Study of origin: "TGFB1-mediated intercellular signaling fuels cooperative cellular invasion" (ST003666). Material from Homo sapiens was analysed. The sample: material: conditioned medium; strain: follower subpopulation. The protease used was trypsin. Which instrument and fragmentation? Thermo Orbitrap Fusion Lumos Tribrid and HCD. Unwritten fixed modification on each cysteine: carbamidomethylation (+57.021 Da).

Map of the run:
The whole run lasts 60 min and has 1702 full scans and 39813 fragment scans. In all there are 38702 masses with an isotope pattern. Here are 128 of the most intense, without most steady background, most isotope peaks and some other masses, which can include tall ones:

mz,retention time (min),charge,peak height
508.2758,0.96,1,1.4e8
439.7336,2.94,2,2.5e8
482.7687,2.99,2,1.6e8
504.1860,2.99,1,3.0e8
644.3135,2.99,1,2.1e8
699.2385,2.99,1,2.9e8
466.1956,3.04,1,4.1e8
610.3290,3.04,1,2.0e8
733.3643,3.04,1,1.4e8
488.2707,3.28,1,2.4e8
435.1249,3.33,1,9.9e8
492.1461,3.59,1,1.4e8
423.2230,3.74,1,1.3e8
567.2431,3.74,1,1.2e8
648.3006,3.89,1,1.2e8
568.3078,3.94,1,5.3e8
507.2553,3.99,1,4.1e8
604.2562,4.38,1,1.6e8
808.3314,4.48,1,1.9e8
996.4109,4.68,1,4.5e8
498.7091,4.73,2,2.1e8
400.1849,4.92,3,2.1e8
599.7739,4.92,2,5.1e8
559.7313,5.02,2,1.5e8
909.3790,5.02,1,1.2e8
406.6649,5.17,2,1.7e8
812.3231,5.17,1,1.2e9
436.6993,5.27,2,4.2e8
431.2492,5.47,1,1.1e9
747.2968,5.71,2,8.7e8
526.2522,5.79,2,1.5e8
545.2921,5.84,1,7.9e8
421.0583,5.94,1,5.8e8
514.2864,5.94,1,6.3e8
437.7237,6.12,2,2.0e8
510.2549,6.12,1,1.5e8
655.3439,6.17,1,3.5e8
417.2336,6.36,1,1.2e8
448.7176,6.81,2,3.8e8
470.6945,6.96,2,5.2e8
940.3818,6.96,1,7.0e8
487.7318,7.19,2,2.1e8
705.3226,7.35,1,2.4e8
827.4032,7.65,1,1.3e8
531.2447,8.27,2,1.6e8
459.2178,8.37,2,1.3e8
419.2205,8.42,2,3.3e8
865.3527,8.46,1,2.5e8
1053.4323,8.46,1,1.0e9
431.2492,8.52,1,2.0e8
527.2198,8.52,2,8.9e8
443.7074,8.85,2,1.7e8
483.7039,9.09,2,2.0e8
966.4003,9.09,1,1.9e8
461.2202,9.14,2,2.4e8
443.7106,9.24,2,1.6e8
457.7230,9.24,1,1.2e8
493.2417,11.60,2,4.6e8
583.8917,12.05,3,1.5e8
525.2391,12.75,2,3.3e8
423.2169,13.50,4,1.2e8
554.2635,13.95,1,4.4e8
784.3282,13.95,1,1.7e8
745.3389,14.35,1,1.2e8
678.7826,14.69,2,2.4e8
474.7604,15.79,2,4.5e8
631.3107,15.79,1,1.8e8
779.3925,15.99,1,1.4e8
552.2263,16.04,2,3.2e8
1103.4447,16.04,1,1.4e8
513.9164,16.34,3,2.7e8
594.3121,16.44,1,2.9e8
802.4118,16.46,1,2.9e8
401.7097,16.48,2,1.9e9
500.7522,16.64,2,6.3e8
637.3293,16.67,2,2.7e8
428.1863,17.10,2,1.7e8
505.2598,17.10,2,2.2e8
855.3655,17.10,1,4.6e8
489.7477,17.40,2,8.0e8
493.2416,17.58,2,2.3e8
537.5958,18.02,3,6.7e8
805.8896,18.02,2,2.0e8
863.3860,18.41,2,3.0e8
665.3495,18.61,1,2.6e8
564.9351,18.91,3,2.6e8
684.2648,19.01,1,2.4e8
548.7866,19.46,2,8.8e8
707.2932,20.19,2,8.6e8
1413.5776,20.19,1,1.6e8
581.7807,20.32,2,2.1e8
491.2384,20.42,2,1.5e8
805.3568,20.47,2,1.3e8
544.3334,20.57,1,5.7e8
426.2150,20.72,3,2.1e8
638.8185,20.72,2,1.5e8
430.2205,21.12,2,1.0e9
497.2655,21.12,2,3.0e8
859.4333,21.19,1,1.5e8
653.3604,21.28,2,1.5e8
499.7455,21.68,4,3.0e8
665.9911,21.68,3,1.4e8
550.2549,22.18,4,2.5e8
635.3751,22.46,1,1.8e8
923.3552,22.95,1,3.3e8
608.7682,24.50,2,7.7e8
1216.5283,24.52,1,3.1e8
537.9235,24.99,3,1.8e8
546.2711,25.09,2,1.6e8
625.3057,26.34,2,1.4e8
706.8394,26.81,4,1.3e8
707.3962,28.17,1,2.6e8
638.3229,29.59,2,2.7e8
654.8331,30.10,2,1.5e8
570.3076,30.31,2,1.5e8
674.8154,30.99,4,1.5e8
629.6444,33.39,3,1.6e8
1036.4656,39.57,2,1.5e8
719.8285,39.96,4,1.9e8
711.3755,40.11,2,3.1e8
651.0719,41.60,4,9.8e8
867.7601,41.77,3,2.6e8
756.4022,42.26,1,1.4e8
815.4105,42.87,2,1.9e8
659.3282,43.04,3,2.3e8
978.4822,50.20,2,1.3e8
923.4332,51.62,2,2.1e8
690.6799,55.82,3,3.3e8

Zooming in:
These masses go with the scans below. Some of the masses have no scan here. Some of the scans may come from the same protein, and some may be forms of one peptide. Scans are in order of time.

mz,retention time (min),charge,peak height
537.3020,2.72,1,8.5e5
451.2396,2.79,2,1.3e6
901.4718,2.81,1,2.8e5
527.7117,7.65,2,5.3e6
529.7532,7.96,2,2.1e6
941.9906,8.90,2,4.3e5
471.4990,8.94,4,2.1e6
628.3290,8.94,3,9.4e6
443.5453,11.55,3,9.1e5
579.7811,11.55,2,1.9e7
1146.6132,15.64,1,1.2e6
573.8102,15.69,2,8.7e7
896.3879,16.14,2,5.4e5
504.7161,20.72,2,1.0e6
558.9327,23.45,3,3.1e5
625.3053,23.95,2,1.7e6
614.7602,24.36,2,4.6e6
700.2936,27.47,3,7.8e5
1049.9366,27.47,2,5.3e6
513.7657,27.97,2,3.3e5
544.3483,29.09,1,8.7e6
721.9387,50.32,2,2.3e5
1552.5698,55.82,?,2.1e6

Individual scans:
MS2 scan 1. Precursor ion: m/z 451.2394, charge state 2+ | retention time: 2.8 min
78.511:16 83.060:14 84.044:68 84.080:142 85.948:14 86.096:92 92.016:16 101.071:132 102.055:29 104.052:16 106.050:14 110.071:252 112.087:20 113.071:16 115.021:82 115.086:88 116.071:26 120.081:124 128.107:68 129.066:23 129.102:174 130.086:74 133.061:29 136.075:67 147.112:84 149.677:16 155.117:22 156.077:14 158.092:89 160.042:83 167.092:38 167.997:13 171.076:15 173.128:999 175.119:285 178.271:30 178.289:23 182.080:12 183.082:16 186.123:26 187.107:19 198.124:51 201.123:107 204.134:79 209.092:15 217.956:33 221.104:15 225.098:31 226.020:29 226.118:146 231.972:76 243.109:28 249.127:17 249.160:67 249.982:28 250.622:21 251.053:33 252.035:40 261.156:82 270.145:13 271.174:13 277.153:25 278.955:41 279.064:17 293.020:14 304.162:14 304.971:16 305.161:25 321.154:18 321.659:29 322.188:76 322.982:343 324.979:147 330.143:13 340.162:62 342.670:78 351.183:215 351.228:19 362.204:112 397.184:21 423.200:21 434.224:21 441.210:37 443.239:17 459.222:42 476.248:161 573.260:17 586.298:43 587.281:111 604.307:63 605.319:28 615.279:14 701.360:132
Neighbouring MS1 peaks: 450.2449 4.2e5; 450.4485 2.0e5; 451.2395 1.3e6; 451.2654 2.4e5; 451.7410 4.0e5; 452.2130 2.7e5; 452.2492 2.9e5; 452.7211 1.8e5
Peak annotations: y_1 +K = 147.112, y_2 +G = 204.134, y_3 +G = 261.156, y_4 +T = 362.204, y_5 +N = 476.248, y_6 +Q = 604.307, y_7 +P = 701.360, y_7²⁺ = 351.183, b_2 +TV = 201.123, y_1-H2O = 129.102, y_1-NH3 = 130.086, y_2-H2O = 186.123, y_2-NH3 = 187.107, y_5-NH3 = 459.222, y_6-H2O = 586.298, y_6-NH3 = 587.281, y_7-NH3²⁺ = 342.670, a_2 = 173.128, internal NTGG = 330.143, internal PQN = 340.162, internal PQNT = 441.210, imm. Q-NH3 = 84.044, imm. K-NH3 = 84.080, imm. Q = 101.071
Call: TVPQNTGGK
Estimated confidence: very strong
Runners-up: n/a
From: Serotransferrin (TF, P02787)

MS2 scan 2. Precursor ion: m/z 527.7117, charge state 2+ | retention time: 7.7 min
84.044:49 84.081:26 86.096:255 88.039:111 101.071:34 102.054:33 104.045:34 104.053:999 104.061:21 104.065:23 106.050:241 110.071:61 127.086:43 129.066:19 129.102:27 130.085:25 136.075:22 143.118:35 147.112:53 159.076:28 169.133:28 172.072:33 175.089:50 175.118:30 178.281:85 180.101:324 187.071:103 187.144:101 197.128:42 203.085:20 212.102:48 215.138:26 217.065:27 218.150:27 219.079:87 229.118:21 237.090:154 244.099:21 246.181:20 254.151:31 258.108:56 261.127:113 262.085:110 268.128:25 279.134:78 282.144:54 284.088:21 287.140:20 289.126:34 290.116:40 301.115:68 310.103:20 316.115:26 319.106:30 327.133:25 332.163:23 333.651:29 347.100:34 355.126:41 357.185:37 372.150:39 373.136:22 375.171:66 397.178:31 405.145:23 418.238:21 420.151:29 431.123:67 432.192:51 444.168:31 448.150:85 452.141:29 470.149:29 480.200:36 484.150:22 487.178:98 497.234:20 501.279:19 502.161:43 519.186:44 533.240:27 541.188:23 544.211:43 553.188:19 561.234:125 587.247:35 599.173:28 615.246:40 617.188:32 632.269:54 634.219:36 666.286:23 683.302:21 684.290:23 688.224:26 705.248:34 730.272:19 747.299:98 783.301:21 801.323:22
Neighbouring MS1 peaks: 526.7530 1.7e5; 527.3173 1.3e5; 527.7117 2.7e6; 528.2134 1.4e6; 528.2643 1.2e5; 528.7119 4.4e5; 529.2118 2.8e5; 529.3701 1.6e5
Peak annotations: y_1 +S = 106.050, y_2 +M = 237.090, b_2 +IM(ox) = 261.127, b_3 +N = 375.171, b_4 +G = 432.192, b_5 +E = 561.234, b_6 +A = 632.269, b_7 +D = 747.299, y_1-H2O = 88.039, y_2-H2O = 219.079, y_3-H2O = 290.116, y_4-H2O = 405.145, b_2-CH4SO = 197.128, b_5-CH4SO = 497.234, b_5-NH3 = 544.211, b_6-NH3 = 615.246, b_7-CH4SO = 683.302, b_7-NH3 = 730.272, a_5 = 533.240, internal GE-CO = 159.076, internal NG = 172.072, internal AM-CO = 175.089, internal GE = 187.071, internal AM = 203.085, internal GEA = 258.108, internal M(ox)N = 262.085, internal NGE = 301.115, internal EAD = 316.115, internal M(ox)NG = 319.106, internal NGEA = 372.150, internal GEAD = 373.136, internal M(ox)NGE = 448.150, imm. E-H2O = 84.044, imm. L/I = 86.096, imm. E = 102.054, imm. M = 104.053
Call: IM(ox)NGEADAMS
Estimated confidence: very strong
Runners-up: n/a
From: Serotransferrin (TF, P02787)

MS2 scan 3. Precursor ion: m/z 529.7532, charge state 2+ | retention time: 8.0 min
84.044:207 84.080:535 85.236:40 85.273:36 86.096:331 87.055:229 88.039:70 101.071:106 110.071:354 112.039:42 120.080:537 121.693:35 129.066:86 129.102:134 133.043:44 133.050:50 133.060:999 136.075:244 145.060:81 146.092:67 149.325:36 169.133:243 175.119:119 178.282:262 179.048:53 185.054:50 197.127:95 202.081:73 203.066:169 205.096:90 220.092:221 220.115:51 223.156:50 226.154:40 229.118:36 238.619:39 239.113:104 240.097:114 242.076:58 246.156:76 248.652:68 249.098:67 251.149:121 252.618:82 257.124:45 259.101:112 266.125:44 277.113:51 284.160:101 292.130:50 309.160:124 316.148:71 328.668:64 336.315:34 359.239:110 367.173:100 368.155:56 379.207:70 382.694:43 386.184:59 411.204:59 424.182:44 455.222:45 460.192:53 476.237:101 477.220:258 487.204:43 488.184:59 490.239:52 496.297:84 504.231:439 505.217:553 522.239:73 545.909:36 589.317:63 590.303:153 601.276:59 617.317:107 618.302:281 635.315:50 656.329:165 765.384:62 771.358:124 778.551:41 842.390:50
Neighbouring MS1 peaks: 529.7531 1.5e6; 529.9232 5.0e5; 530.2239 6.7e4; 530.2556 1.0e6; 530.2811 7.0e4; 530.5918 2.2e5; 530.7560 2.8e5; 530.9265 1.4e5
Peak annotations: y_1 +N = 133.060, y_2 +S = 220.092, y_3 +G = 277.113, y_4 +F = 424.182, b_2 +QQ = 257.124, b_4 +QH = 522.239, y_2-H2O = 202.081, y_2-NH3 = 203.066, y_3-H2O = 259.101, b_2-H2O = 239.113, b_2-NH3 = 240.097, b_3-H2O = 367.173, b_3-NH3 = 368.155, b_4-H2O = 504.231, b_4-NH3 = 505.217, b_4-H2O²⁺ = 252.618, b_5-H2O = 617.317, b_5-NH3 = 618.302, b_5-H2O²⁺ = 309.160, b_6-H2O²⁺ = 382.694, b_7-H2O²⁺ = 411.204, a_1 = 101.071, internal GS = 145.060, internal FG = 205.096, internal HL-CO = 223.156, internal HL = 251.149, internal QH = 266.125, internal FGS = 292.130, internal QHL = 379.207, imm. Q-NH3 = 84.044, imm. L/I = 86.096, imm. N = 87.055, imm. H = 110.071, imm. F = 120.080
Call: QQQHLFGSN
Estimated confidence: very strong
Runners-up: n/a
From: Serotransferrin (TF, P02787)

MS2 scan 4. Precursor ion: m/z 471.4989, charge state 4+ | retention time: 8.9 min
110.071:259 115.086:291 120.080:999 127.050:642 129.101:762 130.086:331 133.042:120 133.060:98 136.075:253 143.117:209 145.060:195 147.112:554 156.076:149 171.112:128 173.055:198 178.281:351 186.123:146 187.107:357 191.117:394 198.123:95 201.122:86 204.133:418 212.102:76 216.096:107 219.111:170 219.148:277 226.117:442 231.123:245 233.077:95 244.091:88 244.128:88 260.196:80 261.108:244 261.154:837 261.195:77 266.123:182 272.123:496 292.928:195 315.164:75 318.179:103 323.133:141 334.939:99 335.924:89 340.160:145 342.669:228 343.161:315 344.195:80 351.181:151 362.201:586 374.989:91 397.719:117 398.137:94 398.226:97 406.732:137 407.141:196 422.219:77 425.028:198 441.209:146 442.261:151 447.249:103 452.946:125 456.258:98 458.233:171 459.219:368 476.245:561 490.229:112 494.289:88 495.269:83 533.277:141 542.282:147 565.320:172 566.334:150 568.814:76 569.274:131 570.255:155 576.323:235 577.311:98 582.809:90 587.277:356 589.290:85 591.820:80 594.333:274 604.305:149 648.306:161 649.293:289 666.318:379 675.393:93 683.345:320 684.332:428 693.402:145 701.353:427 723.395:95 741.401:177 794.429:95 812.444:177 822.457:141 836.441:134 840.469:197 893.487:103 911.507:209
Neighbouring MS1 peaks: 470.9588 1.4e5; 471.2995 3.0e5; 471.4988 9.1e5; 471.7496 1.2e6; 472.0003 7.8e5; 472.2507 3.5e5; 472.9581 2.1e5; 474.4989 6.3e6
Compared with scan 1, this peptide measures about 981.50 Da heavier. Shared peaks include that scan's y_1, y_2, y_3, y_4, y_5, y_6, y_7 and y_7²⁺.
Peak annotations: y_1 +K = 147.112, y_2 +G = 204.133, y_3 +G = 261.154, y_4 +T = 362.201, y_5 +N = 476.245, y_6 +Q = 604.305, y_7 +P = 701.353, y_7²⁺ = 351.181, b_2 +GD = 173.055, b_3 +V = 272.123, b_4 +A = 343.161, b_5 +F = 490.229, b_6 +V = 589.290, b_10²⁺ = 542.282, b_11²⁺ +V = 591.820, y_1-H2O = 129.101, y_1-NH3 = 130.086, y_2-H2O = 186.123, y_2-NH3 = 187.107, y_4-H2O = 344.195, y_5-H2O = 458.233, y_5-NH3 = 459.219, y_6-NH3 = 587.277, y_7-H2O = 683.345, y_7-NH3 = 684.332, y_7-NH3²⁺ = 342.669, b_8-H2O = 836.441, b_10-H2O²⁺ = 533.277, b_11-H2O²⁺ = 582.809, a_2 = 145.060, a_3 = 244.128, a_4 = 315.164, internal VA-CO = 143.117, internal VA = 171.112, internal AF-CO = 191.117, internal PQ-CO = 198.123, internal TV = 201.122, internal NT = 216.096, internal AF = 219.111, internal PQ = 226.117, internal HQ = 266.123, internal VAF = 318.179, internal PQN = 340.160, internal PQNT = 441.209, imm. H = 110.071, imm. F = 120.080
Call: GDVAFVKHQTVPQNTGGK
Estimated confidence: very strong
Runners-up: n/a
From: Serotransferrin (TF, P02787)

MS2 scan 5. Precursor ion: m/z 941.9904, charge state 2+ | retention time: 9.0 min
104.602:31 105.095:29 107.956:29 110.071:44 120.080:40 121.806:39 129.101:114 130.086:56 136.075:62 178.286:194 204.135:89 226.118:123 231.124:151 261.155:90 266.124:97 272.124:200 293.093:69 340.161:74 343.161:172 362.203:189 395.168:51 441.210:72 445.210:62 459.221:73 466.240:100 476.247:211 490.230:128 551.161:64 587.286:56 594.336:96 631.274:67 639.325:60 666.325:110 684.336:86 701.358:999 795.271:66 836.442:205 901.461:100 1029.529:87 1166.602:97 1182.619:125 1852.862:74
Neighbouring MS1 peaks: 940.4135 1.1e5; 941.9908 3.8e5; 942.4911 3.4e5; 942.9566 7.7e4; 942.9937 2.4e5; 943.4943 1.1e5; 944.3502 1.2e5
The same neutral mass as scan 4, in a different charge state and at about the same time. The peaks in common include scan 4's b_3, b_4, b_5, y_2, y_3, y_4, y_5 and y_7.
Peak annotations: y_2 +GK = 204.135, y_3 +G = 261.155, y_4 +T = 362.203, y_5 +N = 476.247, y_7 +PQ = 701.358, y_9 +TV = 901.461, y_10 +Q = 1029.529, y_11 +H = 1166.602, b_3 +GDV = 272.124, b_4 +A = 343.161, b_5 +F = 490.230, b_11 = 1182.619, y_1-H2O = 129.101, y_1-NH3 = 130.086, y_5-NH3 = 459.221, y_6-NH3 = 587.286, y_7-NH3 = 684.336, y_12-NH3²⁺ = 639.325, b_8-H2O = 836.442, internal PQ = 226.118, internal HQ = 266.124, internal PQN = 340.161, internal PQNT = 441.210, internal HQTV = 466.240, imm. H = 110.071, imm. F = 120.080
Call: GDVAFVKHQTVPQNTGGK
Estimated confidence: very strong
Runners-up: n/a
From: Serotransferrin (TF, P02787)

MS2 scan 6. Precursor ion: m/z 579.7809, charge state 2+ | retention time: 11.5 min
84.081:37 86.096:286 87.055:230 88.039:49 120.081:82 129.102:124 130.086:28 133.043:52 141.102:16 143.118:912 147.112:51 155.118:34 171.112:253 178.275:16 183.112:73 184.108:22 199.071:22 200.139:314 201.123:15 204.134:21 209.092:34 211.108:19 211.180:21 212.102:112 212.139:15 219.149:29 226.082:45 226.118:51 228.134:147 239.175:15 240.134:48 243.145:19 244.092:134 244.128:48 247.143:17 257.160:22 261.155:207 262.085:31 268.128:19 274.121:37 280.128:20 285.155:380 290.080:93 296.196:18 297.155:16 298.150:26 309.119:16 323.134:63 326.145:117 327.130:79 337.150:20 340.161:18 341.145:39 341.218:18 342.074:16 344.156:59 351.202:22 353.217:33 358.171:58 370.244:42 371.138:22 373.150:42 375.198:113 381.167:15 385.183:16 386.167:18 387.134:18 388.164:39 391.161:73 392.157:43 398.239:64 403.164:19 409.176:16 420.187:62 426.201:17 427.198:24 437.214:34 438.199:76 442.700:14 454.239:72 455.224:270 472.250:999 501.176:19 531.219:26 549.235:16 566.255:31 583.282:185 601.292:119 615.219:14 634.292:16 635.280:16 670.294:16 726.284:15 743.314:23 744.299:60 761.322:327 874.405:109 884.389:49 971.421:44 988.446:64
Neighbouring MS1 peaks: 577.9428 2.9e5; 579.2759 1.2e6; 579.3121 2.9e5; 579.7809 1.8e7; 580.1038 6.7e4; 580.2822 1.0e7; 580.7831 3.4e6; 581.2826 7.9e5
Peak annotations: y_1 +K = 147.112, y_2 +N = 261.155, y_3 +N = 375.198, y_4 +P = 472.250, y_5 +E = 601.292, y_6 +C = 761.322, y_6²⁺ = 381.167, y_7 +L = 874.405, y_8 +N = 988.446, b_2 +GL = 171.112, b_3 +N = 285.155, b_4 +L = 398.239, y_1-H2O = 129.102, y_1-NH3 = 130.086, y_2-H2O = 243.145, y_2-NH3 = 244.128, y_3-NH3 = 358.171, y_4-H2O = 454.239, y_4-NH3 = 455.224, y_5-H2O = 583.282, y_6-H2O = 743.314, y_6-NH3 = 744.299, y_8-NH3 = 971.421, b_3-NH3 = 268.128, a_2 = 143.118, a_3 = 257.160, a_4 = 370.244, internal PN-CO = 184.108, internal LN-CO = 200.139, internal PN = 212.102, internal LN = 228.134, internal CE-CO = 262.085, internal LC = 274.121, internal CE = 290.080, internal EPN-H2O = 323.134, internal PNN = 326.145, internal EPN = 341.145, internal LNL = 341.218, internal CEP = 387.134, internal NLC = 388.164, internal LCE = 403.164, internal CEPN = 501.176, imm. K-NH3 = 84.081, imm. L/I = 86.096, imm. N = 87.055, imm. C(cam) = 133.043
Call: GLNLCEPNNK
Estimated confidence: very strong
Runners-up: n/a
From: Serotransferrin (TF, P02787)

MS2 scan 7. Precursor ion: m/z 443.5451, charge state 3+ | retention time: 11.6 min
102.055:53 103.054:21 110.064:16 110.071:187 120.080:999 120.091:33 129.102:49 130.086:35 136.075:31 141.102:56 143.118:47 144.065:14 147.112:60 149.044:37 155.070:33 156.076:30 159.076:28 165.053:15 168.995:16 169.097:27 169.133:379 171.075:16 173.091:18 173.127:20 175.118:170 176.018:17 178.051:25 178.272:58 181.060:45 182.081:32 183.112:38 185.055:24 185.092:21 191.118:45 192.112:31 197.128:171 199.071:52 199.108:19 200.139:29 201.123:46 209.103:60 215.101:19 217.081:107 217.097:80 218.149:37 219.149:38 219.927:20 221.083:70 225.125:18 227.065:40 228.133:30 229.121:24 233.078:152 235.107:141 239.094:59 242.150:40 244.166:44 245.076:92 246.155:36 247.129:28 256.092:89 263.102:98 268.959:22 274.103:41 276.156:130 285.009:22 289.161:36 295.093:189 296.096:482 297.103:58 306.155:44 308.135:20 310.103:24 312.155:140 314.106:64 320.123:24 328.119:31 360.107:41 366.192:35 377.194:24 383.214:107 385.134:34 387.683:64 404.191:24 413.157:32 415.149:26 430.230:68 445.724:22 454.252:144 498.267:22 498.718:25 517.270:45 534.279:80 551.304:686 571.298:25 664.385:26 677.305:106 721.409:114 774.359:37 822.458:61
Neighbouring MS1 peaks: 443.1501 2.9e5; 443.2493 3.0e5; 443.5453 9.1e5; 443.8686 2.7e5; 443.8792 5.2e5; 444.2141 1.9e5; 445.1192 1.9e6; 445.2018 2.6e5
Peak annotations: y_1 +R = 175.118, y_2 +A = 246.155, y_3 +H = 383.214, y_3²⁺ = 192.112, y_4 +A = 454.252, y_5 +P = 551.304, y_5²⁺ = 276.156, y_6 +L = 664.385, y_7 +G = 721.409, y_8 +T = 822.458, b_2 +FD = 263.102, y_3-NH3 = 366.192, y_5-NH3 = 534.279, a_2 = 235.107, internal PA-CO = 141.102, internal TG = 159.076, internal PA = 169.097, internal DT-H2O = 199.071, internal AH = 209.103, internal DT = 217.081, internal DE-H2O = 227.065, internal DE = 245.076, internal DTG-H2O = 256.092, internal DTG = 274.103, internal PAH = 306.155, internal PAHA = 377.194, imm. E = 102.055, imm. H = 110.071, imm. F = 120.080
Call: FDEDTGLPAHAR
Estimated confidence: very strong
Runners-up: n/a
From: Desmoglein-2 (DSG2, Q14126)

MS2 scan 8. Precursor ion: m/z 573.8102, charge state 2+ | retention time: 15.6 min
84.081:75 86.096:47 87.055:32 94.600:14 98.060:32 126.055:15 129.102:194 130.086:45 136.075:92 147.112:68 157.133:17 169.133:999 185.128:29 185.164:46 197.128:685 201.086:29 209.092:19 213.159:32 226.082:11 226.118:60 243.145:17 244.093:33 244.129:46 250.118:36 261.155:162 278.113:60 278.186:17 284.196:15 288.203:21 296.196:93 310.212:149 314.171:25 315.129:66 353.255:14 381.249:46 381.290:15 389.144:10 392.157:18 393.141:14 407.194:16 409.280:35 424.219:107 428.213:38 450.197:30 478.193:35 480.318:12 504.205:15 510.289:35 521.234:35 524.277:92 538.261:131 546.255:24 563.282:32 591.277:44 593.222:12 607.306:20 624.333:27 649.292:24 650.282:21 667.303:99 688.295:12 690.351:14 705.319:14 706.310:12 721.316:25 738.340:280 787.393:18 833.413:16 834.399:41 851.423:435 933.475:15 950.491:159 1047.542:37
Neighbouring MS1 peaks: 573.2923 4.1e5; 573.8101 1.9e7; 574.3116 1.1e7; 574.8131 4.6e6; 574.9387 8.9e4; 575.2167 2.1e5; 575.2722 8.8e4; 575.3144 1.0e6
Peak annotations: y_1 +K = 147.112, y_2 +N = 261.155, y_3 +Y = 424.219, y_4 +N = 538.261, y_5 +E = 667.303, y_6 +A = 738.340, y_7 +L = 851.423, y_8 +V = 950.491, y_9 +P = 1047.542, y_9²⁺ = 524.277, b_2 +VP = 197.128, b_3 +V = 296.196, b_4 +L = 409.280, b_5 +A = 480.318, y_1-H2O = 129.102, y_1-NH3 = 130.086, y_2-H2O = 243.145, y_2-NH3 = 244.129, y_3-NH3 = 407.194, y_4-NH3 = 521.234, y_5-H2O = 649.292, y_5-NH3 = 650.282, y_6-NH3 = 721.316, y_7-H2O = 833.413, y_7-NH3 = 834.399, b_3-H2O = 278.186, a_2 = 169.133, internal LA-CO = 157.133, internal LA = 185.128, internal VL-CO = 185.164, internal AE = 201.086, internal VL = 213.159, internal EN-H2O = 226.082, internal EN = 244.093, internal NY-CO = 250.118, internal NY = 278.113, internal VLA = 284.196, internal PVL = 310.212, internal LAE = 314.171, internal AEN = 315.129, internal PVLA = 381.249, internal NYN = 392.157, internal LAEN = 428.213, internal AENY = 478.193, internal PVLAE = 510.289, internal PVLAEN = 624.333, imm. K-NH3 = 84.081, imm. L/I = 86.096, imm. N = 87.055, imm. Y = 136.075
Call: VPVLAENYNK
Estimated confidence: very strong
Runners-up: n/a
From: Serotransferrin (TF, P02787)

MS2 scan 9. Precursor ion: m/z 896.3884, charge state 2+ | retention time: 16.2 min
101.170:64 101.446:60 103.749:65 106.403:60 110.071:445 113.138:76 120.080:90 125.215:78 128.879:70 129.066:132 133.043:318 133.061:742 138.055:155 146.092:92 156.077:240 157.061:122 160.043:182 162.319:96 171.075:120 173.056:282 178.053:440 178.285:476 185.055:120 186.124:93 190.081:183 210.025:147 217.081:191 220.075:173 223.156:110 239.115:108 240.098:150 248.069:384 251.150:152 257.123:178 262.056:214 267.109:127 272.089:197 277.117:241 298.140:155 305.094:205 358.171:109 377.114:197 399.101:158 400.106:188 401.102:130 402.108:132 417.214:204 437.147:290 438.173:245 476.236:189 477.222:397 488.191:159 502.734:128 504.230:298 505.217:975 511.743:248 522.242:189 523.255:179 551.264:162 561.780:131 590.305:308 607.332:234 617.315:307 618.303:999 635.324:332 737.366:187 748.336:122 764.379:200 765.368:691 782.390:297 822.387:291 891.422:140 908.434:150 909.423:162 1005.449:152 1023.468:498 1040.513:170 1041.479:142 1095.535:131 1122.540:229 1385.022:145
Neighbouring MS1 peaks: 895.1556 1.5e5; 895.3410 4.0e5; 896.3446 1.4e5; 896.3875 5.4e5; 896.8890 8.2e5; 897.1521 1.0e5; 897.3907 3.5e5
Relative to scan 3, this peptide measures about 733.27 Da heavier. Shared peaks include that scan's b_2, b_4 and y_1.
Peak annotations: y_1 +N = 133.061, y_2 +G = 190.081, y_3 +S = 277.117, y_4 +C = 437.147, b_2 +QQ = 257.123, b_4 +QH = 522.242, b_5 +L = 635.324, b_6 +F = 782.390, y_2-NH3 = 173.056, b_2-H2O = 239.115, b_2-NH3 = 240.098, b_4-H2O = 504.230, b_4-NH3 = 505.217, b_5-H2O = 617.315, b_5-NH3 = 618.303, b_6-H2O = 764.379, b_6-NH3 = 765.368, b_7-NH3 = 822.387, b_8-H2O = 908.434, b_8-NH3 = 909.423, b_9-NH3 = 1023.468, b_9-H2O²⁺ = 511.743, b_10-NH3 = 1122.540, b_10-NH3²⁺ = 561.780, a_5 = 607.332, internal TD = 217.081, internal CS-CO = 220.075, internal HL-CO = 223.156, internal CS = 248.069, internal HL = 251.150, internal GSNV = 358.171, internal TDC = 377.114, imm. H = 110.071, imm. F = 120.080, imm. C(cam) = 133.043
Call: QQQHLFGSNVTDCSGN
Estimated confidence: very strong
Runners-up: n/a
From: Serotransferrin (TF, P02787)

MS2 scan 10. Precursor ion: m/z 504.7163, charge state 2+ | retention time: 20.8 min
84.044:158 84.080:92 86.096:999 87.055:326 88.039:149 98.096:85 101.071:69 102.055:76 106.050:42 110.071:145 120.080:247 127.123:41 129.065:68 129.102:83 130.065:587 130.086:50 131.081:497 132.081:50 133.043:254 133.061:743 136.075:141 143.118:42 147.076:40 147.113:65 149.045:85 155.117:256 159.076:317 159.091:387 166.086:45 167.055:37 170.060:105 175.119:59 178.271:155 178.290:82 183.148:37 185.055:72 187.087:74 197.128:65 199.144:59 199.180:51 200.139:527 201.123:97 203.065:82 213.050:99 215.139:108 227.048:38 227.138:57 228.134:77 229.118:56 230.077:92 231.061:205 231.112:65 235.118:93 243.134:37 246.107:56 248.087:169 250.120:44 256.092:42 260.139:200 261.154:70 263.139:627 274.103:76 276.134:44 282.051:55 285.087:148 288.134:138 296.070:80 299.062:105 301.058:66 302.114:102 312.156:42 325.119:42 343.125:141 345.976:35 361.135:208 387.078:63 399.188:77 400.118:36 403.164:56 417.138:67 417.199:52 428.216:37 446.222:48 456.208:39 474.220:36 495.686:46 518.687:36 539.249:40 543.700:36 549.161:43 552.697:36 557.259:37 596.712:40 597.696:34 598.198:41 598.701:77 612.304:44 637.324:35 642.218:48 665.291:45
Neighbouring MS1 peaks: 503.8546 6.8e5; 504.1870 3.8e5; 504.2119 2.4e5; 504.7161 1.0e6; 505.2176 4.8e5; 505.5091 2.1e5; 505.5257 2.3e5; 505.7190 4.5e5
Peak annotations: y_1 +N = 133.061, y_2 +D = 248.087, b_2 +SA = 159.076, b_3 +S = 246.107, b_4 +D = 361.135, b_5 +L = 474.220, y_2-H2O = 230.077, y_2-NH3 = 231.061, y_3-NH3 = 417.138, b_4-H2O = 343.125, b_5-H2O = 456.208, b_6-H2O = 557.259, a_2 = 131.081, a_5 = 446.222, internal ASD-H2O = 256.092, internal ASD = 274.103, internal TWD = 403.164, internal SDLT = 417.199, imm. L/I = 86.096, imm. N = 87.055, imm. D = 88.039, imm. W = 159.091
Call: SASDLTWDN
Estimated confidence: very strong
Runners-up: n/a
From: Serotransferrin (TF, P02787)

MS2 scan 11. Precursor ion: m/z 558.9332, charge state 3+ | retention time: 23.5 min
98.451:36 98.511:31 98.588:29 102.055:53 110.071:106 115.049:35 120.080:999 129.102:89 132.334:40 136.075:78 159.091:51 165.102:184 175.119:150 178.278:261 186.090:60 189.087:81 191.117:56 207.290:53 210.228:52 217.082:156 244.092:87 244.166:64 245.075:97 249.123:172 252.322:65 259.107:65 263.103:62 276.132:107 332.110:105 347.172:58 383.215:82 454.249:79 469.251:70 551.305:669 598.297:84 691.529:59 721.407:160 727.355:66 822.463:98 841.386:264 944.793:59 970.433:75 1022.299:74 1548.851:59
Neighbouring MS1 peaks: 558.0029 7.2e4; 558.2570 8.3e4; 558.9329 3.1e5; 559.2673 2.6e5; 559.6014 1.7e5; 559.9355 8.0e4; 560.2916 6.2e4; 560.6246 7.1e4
Against scan 7, the neutral mass is about 346.16 Da heavier. Recurring here: scan 7's y_1, y_3, y_4, y_5, y_7 and y_8.
Peak annotations: y_1 +R = 175.119, y_3 +HA = 383.215, y_4 +A = 454.249, y_5 +P = 551.305, y_7 +GL = 721.407, y_8 +T = 822.463, y_9²⁺ +D = 469.251, b_2 +FQ = 276.132, b_3 +A = 347.172, b_2-NH3 = 259.107, internal DT-CO = 189.087, internal DT = 217.082, internal DE = 245.075, internal FD = 263.103, imm. E = 102.055, imm. H = 110.071, imm. F = 120.080
Call: FQAFDEDTGLPAHAR
Estimated confidence: very strong
Runners-up: n/a
From: Desmoglein-2 (DSG2, Q14126)

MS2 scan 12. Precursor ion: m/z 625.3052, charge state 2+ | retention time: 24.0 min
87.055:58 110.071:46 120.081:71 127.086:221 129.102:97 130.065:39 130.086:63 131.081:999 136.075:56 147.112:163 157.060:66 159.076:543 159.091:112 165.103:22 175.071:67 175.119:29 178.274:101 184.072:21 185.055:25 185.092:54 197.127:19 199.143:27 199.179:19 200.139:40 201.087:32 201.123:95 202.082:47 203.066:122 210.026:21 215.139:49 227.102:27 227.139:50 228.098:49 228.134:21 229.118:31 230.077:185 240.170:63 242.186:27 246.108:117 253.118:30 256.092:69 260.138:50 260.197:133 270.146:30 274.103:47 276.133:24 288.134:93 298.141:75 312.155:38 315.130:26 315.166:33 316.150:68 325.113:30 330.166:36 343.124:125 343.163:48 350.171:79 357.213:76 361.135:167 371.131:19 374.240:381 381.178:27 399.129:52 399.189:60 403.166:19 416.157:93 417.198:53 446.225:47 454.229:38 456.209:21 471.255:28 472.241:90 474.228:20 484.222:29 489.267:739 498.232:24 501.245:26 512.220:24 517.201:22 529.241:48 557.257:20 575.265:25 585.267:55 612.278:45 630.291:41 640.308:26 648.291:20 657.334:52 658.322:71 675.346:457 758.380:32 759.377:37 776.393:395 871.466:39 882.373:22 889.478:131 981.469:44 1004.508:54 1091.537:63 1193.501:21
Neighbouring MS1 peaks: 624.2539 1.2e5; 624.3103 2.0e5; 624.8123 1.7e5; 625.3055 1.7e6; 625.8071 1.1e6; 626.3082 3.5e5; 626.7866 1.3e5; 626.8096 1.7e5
Against scan 10, the neutral mass is about 241.18 Da heavier. Recurring here: scan 10's b_2, b_3 and b_4. Shifted by that mass: scan 10's y_1 to 374.240 (y_3 here), y_2 to 489.267 (y_4 here).
Peak annotations: y_1 +K = 147.112, y_2 +L = 260.197, y_3 +N = 374.240, y_4 +D = 489.267, y_5 +W = 675.346, y_6 +T = 776.393, y_7 +L = 889.478, y_8 +D = 1004.508, y_9 +S = 1091.537, b_2 +SA = 159.076, b_3 +S = 246.108, b_4 +D = 361.135, b_6 +LT = 575.265, y_1-H2O = 129.102, y_1-NH3 = 130.086, y_2-H2O = 242.186, y_3-NH3 = 357.213, y_4-H2O = 471.255, y_4-NH3 = 472.241, y_5-H2O = 657.334, y_5-NH3 = 658.322, y_6-H2O = 758.380, y_7-H2O = 871.466, b_3-H2O = 228.098, b_4-H2O = 343.124, b_5-H2O = 456.209, b_6-H2O = 557.257, a_2 = 131.081, internal SD-CO = 175.071, internal SD-H2O = 185.055, internal LT-H2O = 197.127, internal NL-CO = 200.139, internal DL-CO = 201.123, internal DN-CO = 202.082, internal SD = 203.066, internal LT = 215.139, internal NL = 228.134, internal DL = 229.118, internal DN = 230.077, internal ASD-H2O = 256.092, internal TW-CO = 260.138, internal ASD = 274.103, internal TW = 288.134, internal SDL-H2O = 298.141, internal DLT-H2O = 312.155, internal SDL = 316.150, internal DLT = 330.166, internal DNL = 343.163, internal WDN = 416.157, internal SDLT = 417.198, internal TWDN = 517.201, internal WDNL = 529.241, imm. N = 87.055, imm. W = 159.091
Call: SASDLTWDNLK
Estimated confidence: very strong
Runners-up: n/a
From: Serotransferrin (TF, P02787)

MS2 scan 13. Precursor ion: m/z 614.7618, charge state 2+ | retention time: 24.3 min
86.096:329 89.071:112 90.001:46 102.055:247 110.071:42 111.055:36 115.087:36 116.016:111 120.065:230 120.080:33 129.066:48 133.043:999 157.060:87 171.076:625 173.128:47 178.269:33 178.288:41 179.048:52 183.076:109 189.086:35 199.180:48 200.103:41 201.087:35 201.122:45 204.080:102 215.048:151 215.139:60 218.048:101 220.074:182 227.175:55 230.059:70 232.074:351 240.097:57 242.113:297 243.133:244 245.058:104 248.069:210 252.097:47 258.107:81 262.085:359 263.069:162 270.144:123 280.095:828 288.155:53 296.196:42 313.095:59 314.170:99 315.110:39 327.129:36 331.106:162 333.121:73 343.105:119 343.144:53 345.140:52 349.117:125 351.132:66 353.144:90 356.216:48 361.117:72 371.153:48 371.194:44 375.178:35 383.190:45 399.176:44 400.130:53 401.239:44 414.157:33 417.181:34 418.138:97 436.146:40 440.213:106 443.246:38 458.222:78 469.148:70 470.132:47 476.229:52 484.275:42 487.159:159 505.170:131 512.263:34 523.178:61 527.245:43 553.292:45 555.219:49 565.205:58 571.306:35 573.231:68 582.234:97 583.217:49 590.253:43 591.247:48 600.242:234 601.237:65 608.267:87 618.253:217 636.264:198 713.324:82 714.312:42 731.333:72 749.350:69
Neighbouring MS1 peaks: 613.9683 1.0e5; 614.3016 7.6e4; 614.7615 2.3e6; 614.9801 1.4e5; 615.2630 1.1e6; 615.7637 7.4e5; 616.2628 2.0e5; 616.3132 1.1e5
Peak annotations: y_1 +T = 120.065, y_2 +C = 280.095, y_3 +A = 351.132, b_2 +CS = 248.069, b_3 +T = 349.117, b_4 +S = 436.146, b_5 +S = 523.178, b_6 +L = 636.264, b_7 +L = 749.350, y_1-H2O = 102.055, y_2-H2O = 262.085, y_3-H2O = 333.121, b_2-H2O = 230.059, b_3-H2O = 331.106, b_4-H2O = 418.138, b_5-H2O = 505.170, b_6-H2O = 618.253, b_7-H2O = 731.333, a_1 = 133.043, a_2 = 220.074, a_6 = 608.267, internal ST-H2O = 171.076, internal SL-CO = 173.128, internal EA-H2O = 183.076, internal ST = 189.086, internal LL-CO = 199.180, internal EA = 201.087, internal SL = 201.122, internal AC-CO = 204.080, internal LE-CO = 215.139, internal LL = 227.175, internal AC = 232.074, internal LE = 243.133, internal SSL-H2O = 270.144, internal SSL = 288.155, internal LEA = 314.170, internal EAC-H2O = 343.105, internal LLE = 356.216, internal EAC = 361.117, internal SSLL = 401.239, internal SLLE = 443.246, imm. L/I = 86.096
Call: CSTSSLLEACT
Estimated confidence: very strong
Runners-up: n/a
From: Serotransferrin (TF, P02787)

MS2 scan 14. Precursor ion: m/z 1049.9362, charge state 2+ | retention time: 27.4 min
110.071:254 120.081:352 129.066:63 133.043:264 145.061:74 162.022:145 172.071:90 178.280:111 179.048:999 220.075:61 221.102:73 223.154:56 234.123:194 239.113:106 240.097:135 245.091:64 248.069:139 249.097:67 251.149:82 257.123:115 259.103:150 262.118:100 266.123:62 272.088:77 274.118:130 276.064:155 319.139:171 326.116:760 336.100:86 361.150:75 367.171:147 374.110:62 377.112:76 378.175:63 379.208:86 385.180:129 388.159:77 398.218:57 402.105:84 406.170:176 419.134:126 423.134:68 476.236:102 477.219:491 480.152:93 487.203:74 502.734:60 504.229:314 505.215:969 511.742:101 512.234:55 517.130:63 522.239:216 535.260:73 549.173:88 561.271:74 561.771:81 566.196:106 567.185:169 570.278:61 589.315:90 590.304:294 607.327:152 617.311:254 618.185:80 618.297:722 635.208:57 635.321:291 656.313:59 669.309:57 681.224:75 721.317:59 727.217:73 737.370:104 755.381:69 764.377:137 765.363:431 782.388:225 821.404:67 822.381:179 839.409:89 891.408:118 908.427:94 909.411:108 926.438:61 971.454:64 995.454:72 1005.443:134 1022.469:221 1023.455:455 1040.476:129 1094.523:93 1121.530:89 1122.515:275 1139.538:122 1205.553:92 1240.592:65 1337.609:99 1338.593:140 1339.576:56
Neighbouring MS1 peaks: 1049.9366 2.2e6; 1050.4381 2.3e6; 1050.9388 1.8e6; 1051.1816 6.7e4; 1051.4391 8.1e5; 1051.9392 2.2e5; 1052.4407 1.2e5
Relative to scan 9, this peptide measures about 307.10 Da heavier. The peaks in common include scan 9's b_2, b_4, b_5 and b_6.
Peak annotations: y_1 +C = 179.048, y_2 +F = 326.116, b_2 +QQ = 257.123, b_3 +Q = 385.180, b_4 +H = 522.239, b_5 +L = 635.321, b_6 +F = 782.388, b_7 +G = 839.409, b_8 +S = 926.438, b_9 +N = 1040.476, b_10 +V = 1139.538, b_10²⁺ = 570.278, b_11 +T = 1240.592, y_3-NH3 = 423.134, y_4-NH3 = 480.152, y_5-H2O = 566.196, y_5-NH3 = 567.185, y_6-NH3 = 727.217, b_2-H2O = 239.113, b_2-NH3 = 240.097, b_3-H2O = 367.171, b_4-H2O = 504.229, b_4-NH3 = 505.215, b_5-H2O = 617.311, b_5-NH3 = 618.297, b_6-H2O = 764.377, b_6-NH3 = 765.363, b_7-H2O = 821.404, b_7-NH3 = 822.381, b_8-H2O = 908.427, b_8-NH3 = 909.411, b_9-H2O = 1022.469, b_9-NH3 = 1023.455, b_9-H2O²⁺ = 511.742, b_9-NH3²⁺ = 512.234, b_10-H2O = 1121.530, b_10-NH3 = 1122.515, b_10-H2O²⁺ = 561.271, b_10-NH3²⁺ = 561.771, b_12-H2O = 1337.609, b_12-NH3 = 1338.593, b_12-H2O²⁺ = 669.309, a_5 = 607.327, internal GS = 145.061, internal GN = 172.071, internal CS-CO = 220.075, internal HL-CO = 223.154, internal NF-CO = 234.123, internal CS = 248.069, internal HL = 251.149, internal GSN = 259.103, internal NF = 262.118, internal QH = 266.123, internal DC = 276.064, internal GNF = 319.139, internal TDC = 377.112, internal QHL = 379.208, internal HLF = 398.218, internal FGSN = 406.170, imm. H = 110.071, imm. F = 120.081, imm. C(cam) = 133.043
Call: QQQHLFGSNVTDCSGNFC
Estimated confidence: very strong
Runners-up: n/a
From: Serotransferrin (TF, P02787)

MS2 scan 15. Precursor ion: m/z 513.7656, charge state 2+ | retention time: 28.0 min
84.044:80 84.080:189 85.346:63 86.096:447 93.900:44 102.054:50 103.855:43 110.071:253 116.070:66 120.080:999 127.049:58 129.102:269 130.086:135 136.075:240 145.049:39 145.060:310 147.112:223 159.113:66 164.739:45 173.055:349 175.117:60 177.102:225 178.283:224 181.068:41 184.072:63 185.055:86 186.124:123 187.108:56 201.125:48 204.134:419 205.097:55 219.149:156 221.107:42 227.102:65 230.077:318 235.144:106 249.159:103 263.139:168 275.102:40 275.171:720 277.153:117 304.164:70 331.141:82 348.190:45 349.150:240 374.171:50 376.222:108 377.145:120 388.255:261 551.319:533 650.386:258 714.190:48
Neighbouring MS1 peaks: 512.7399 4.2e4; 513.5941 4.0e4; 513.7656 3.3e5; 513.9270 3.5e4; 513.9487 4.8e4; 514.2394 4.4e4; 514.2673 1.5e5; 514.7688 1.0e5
Peak annotations: y_1 +K = 147.112, y_2 +G = 204.134, y_3 +A = 275.171, y_4 +I = 388.255, y_5 +Y = 551.319, y_6 +V = 650.386, b_2 +DG = 173.055, b_3 +G = 230.077, b_4 +F = 377.145, y_1-H2O = 129.102, y_1-NH3 = 130.086, y_2-H2O = 186.124, y_2-NH3 = 187.108, a_2 = 145.060, a_4 = 349.150, internal GF-CO = 177.102, internal GF = 205.097, internal VY-CO = 235.144, internal YI-CO = 249.159, internal VY = 263.139, internal YI = 277.153, internal GFV = 304.164, internal YIA = 348.190, internal VYI = 376.222, imm. K-NH3 = 84.080, imm. L/I = 86.096, imm. F = 120.080, imm. Y = 136.075
Call: DGGFVYIAGK
Estimated confidence: very strong
Runners-up: n/a
From: Serotransferrin (TF, P02787)

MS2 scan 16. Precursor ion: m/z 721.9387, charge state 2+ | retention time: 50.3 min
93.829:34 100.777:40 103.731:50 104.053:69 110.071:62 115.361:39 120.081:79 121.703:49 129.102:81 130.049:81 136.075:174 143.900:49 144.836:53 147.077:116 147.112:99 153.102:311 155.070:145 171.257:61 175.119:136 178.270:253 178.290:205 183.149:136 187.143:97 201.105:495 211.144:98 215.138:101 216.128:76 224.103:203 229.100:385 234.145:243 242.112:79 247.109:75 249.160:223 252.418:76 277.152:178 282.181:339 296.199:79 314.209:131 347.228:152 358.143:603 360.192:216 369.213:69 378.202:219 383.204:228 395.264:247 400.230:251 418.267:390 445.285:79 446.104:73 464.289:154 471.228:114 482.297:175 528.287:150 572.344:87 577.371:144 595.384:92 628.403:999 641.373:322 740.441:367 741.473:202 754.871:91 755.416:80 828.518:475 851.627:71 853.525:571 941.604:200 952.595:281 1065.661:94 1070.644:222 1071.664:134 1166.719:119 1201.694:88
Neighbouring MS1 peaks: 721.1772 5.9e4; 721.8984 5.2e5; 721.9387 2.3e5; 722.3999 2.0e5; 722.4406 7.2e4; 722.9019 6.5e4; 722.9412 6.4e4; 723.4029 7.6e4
Peak annotations: y_1 +R = 175.119, y_3 +PQ = 400.230, y_4 +Q = 528.287, y_5 +L = 641.373, y_6 +V = 740.441, y_7 +L = 853.525, y_8 +V = 952.595, y_10 +TL = 1166.719, b_2 +LY = 277.152, b_3 +T = 378.202, y_3-NH3 = 383.204, b_3-H2O = 360.192, b_5-H2O = 572.344, a_2 = 249.160, internal TLV-H2O = 296.199, internal TLV = 314.209, imm. Y = 136.075
Call: LYTLVLVLQPQR
Estimated confidence: very strong
Runners-up: n/a
From: Oxidized purine nucleoside triphosphate hydrolase (NUDT1, P36639)
Probably mixed in: GSPMEISLPIALSK, 2+, precursor 721.90. Ions: y_1 = 147.112, y_2 = 234.145, b_3 = 242.112, y_3 = 347.228, y_4 = 418.267, y_6 = 628.403, y_8 = 828.518, y_9 = 941.604, y_10 = 1070.644

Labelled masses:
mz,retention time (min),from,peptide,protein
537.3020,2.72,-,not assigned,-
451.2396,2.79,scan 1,TVPQNTGGK,TF
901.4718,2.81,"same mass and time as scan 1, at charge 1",TVPQNTGGK,TF
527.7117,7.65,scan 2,IM(ox)NGEADAMS,TF
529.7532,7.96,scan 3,QQQHLFGSN,TF
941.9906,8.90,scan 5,GDVAFVKHQTVPQNTGGK,TF
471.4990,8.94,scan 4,GDVAFVKHQTVPQNTGGK,TF
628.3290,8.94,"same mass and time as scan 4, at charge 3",GDVAFVKHQTVPQNTGGK,TF
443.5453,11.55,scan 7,FDEDTGLPAHAR,DSG2
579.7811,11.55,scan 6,GLNLCEPNNK,TF
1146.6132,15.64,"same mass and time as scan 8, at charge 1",VPVLAENYNK,TF
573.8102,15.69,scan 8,VPVLAENYNK,TF
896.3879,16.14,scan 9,QQQHLFGSNVTDCSGN,TF
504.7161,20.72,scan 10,SASDLTWDN,TF
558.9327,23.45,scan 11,FQAFDEDTGLPAHAR,DSG2
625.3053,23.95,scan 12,SASDLTWDNLK,TF
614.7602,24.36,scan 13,CSTSSLLEACT,TF
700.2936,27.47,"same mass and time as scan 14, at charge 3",QQQHLFGSNVTDCSGNFC,TF
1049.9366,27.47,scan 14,QQQHLFGSNVTDCSGNFC,TF
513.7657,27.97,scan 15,DGGFVYIAGK,TF
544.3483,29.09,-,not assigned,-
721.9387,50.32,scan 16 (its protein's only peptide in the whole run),LYTLVLVLQPQR,NUDT1 (rests on one peptide)
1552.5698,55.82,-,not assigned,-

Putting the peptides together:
- Scans 1, 2, 3, 4, 5, 6, 8, 9, 10, 12, 13, 14 and 15: 12 peptides of Serotransferrin (TF, P02787). These scans cover residues 400-409, 411-420, 424-433, 454-464, 521-530, 547-564, 622-639 and 684-694 of its 698 residues.
- Scans 7 and 11: 2 peptides of Desmoglein-2 (DSG2, Q14126). These scans cover residues 413-427 of its 1118 residues.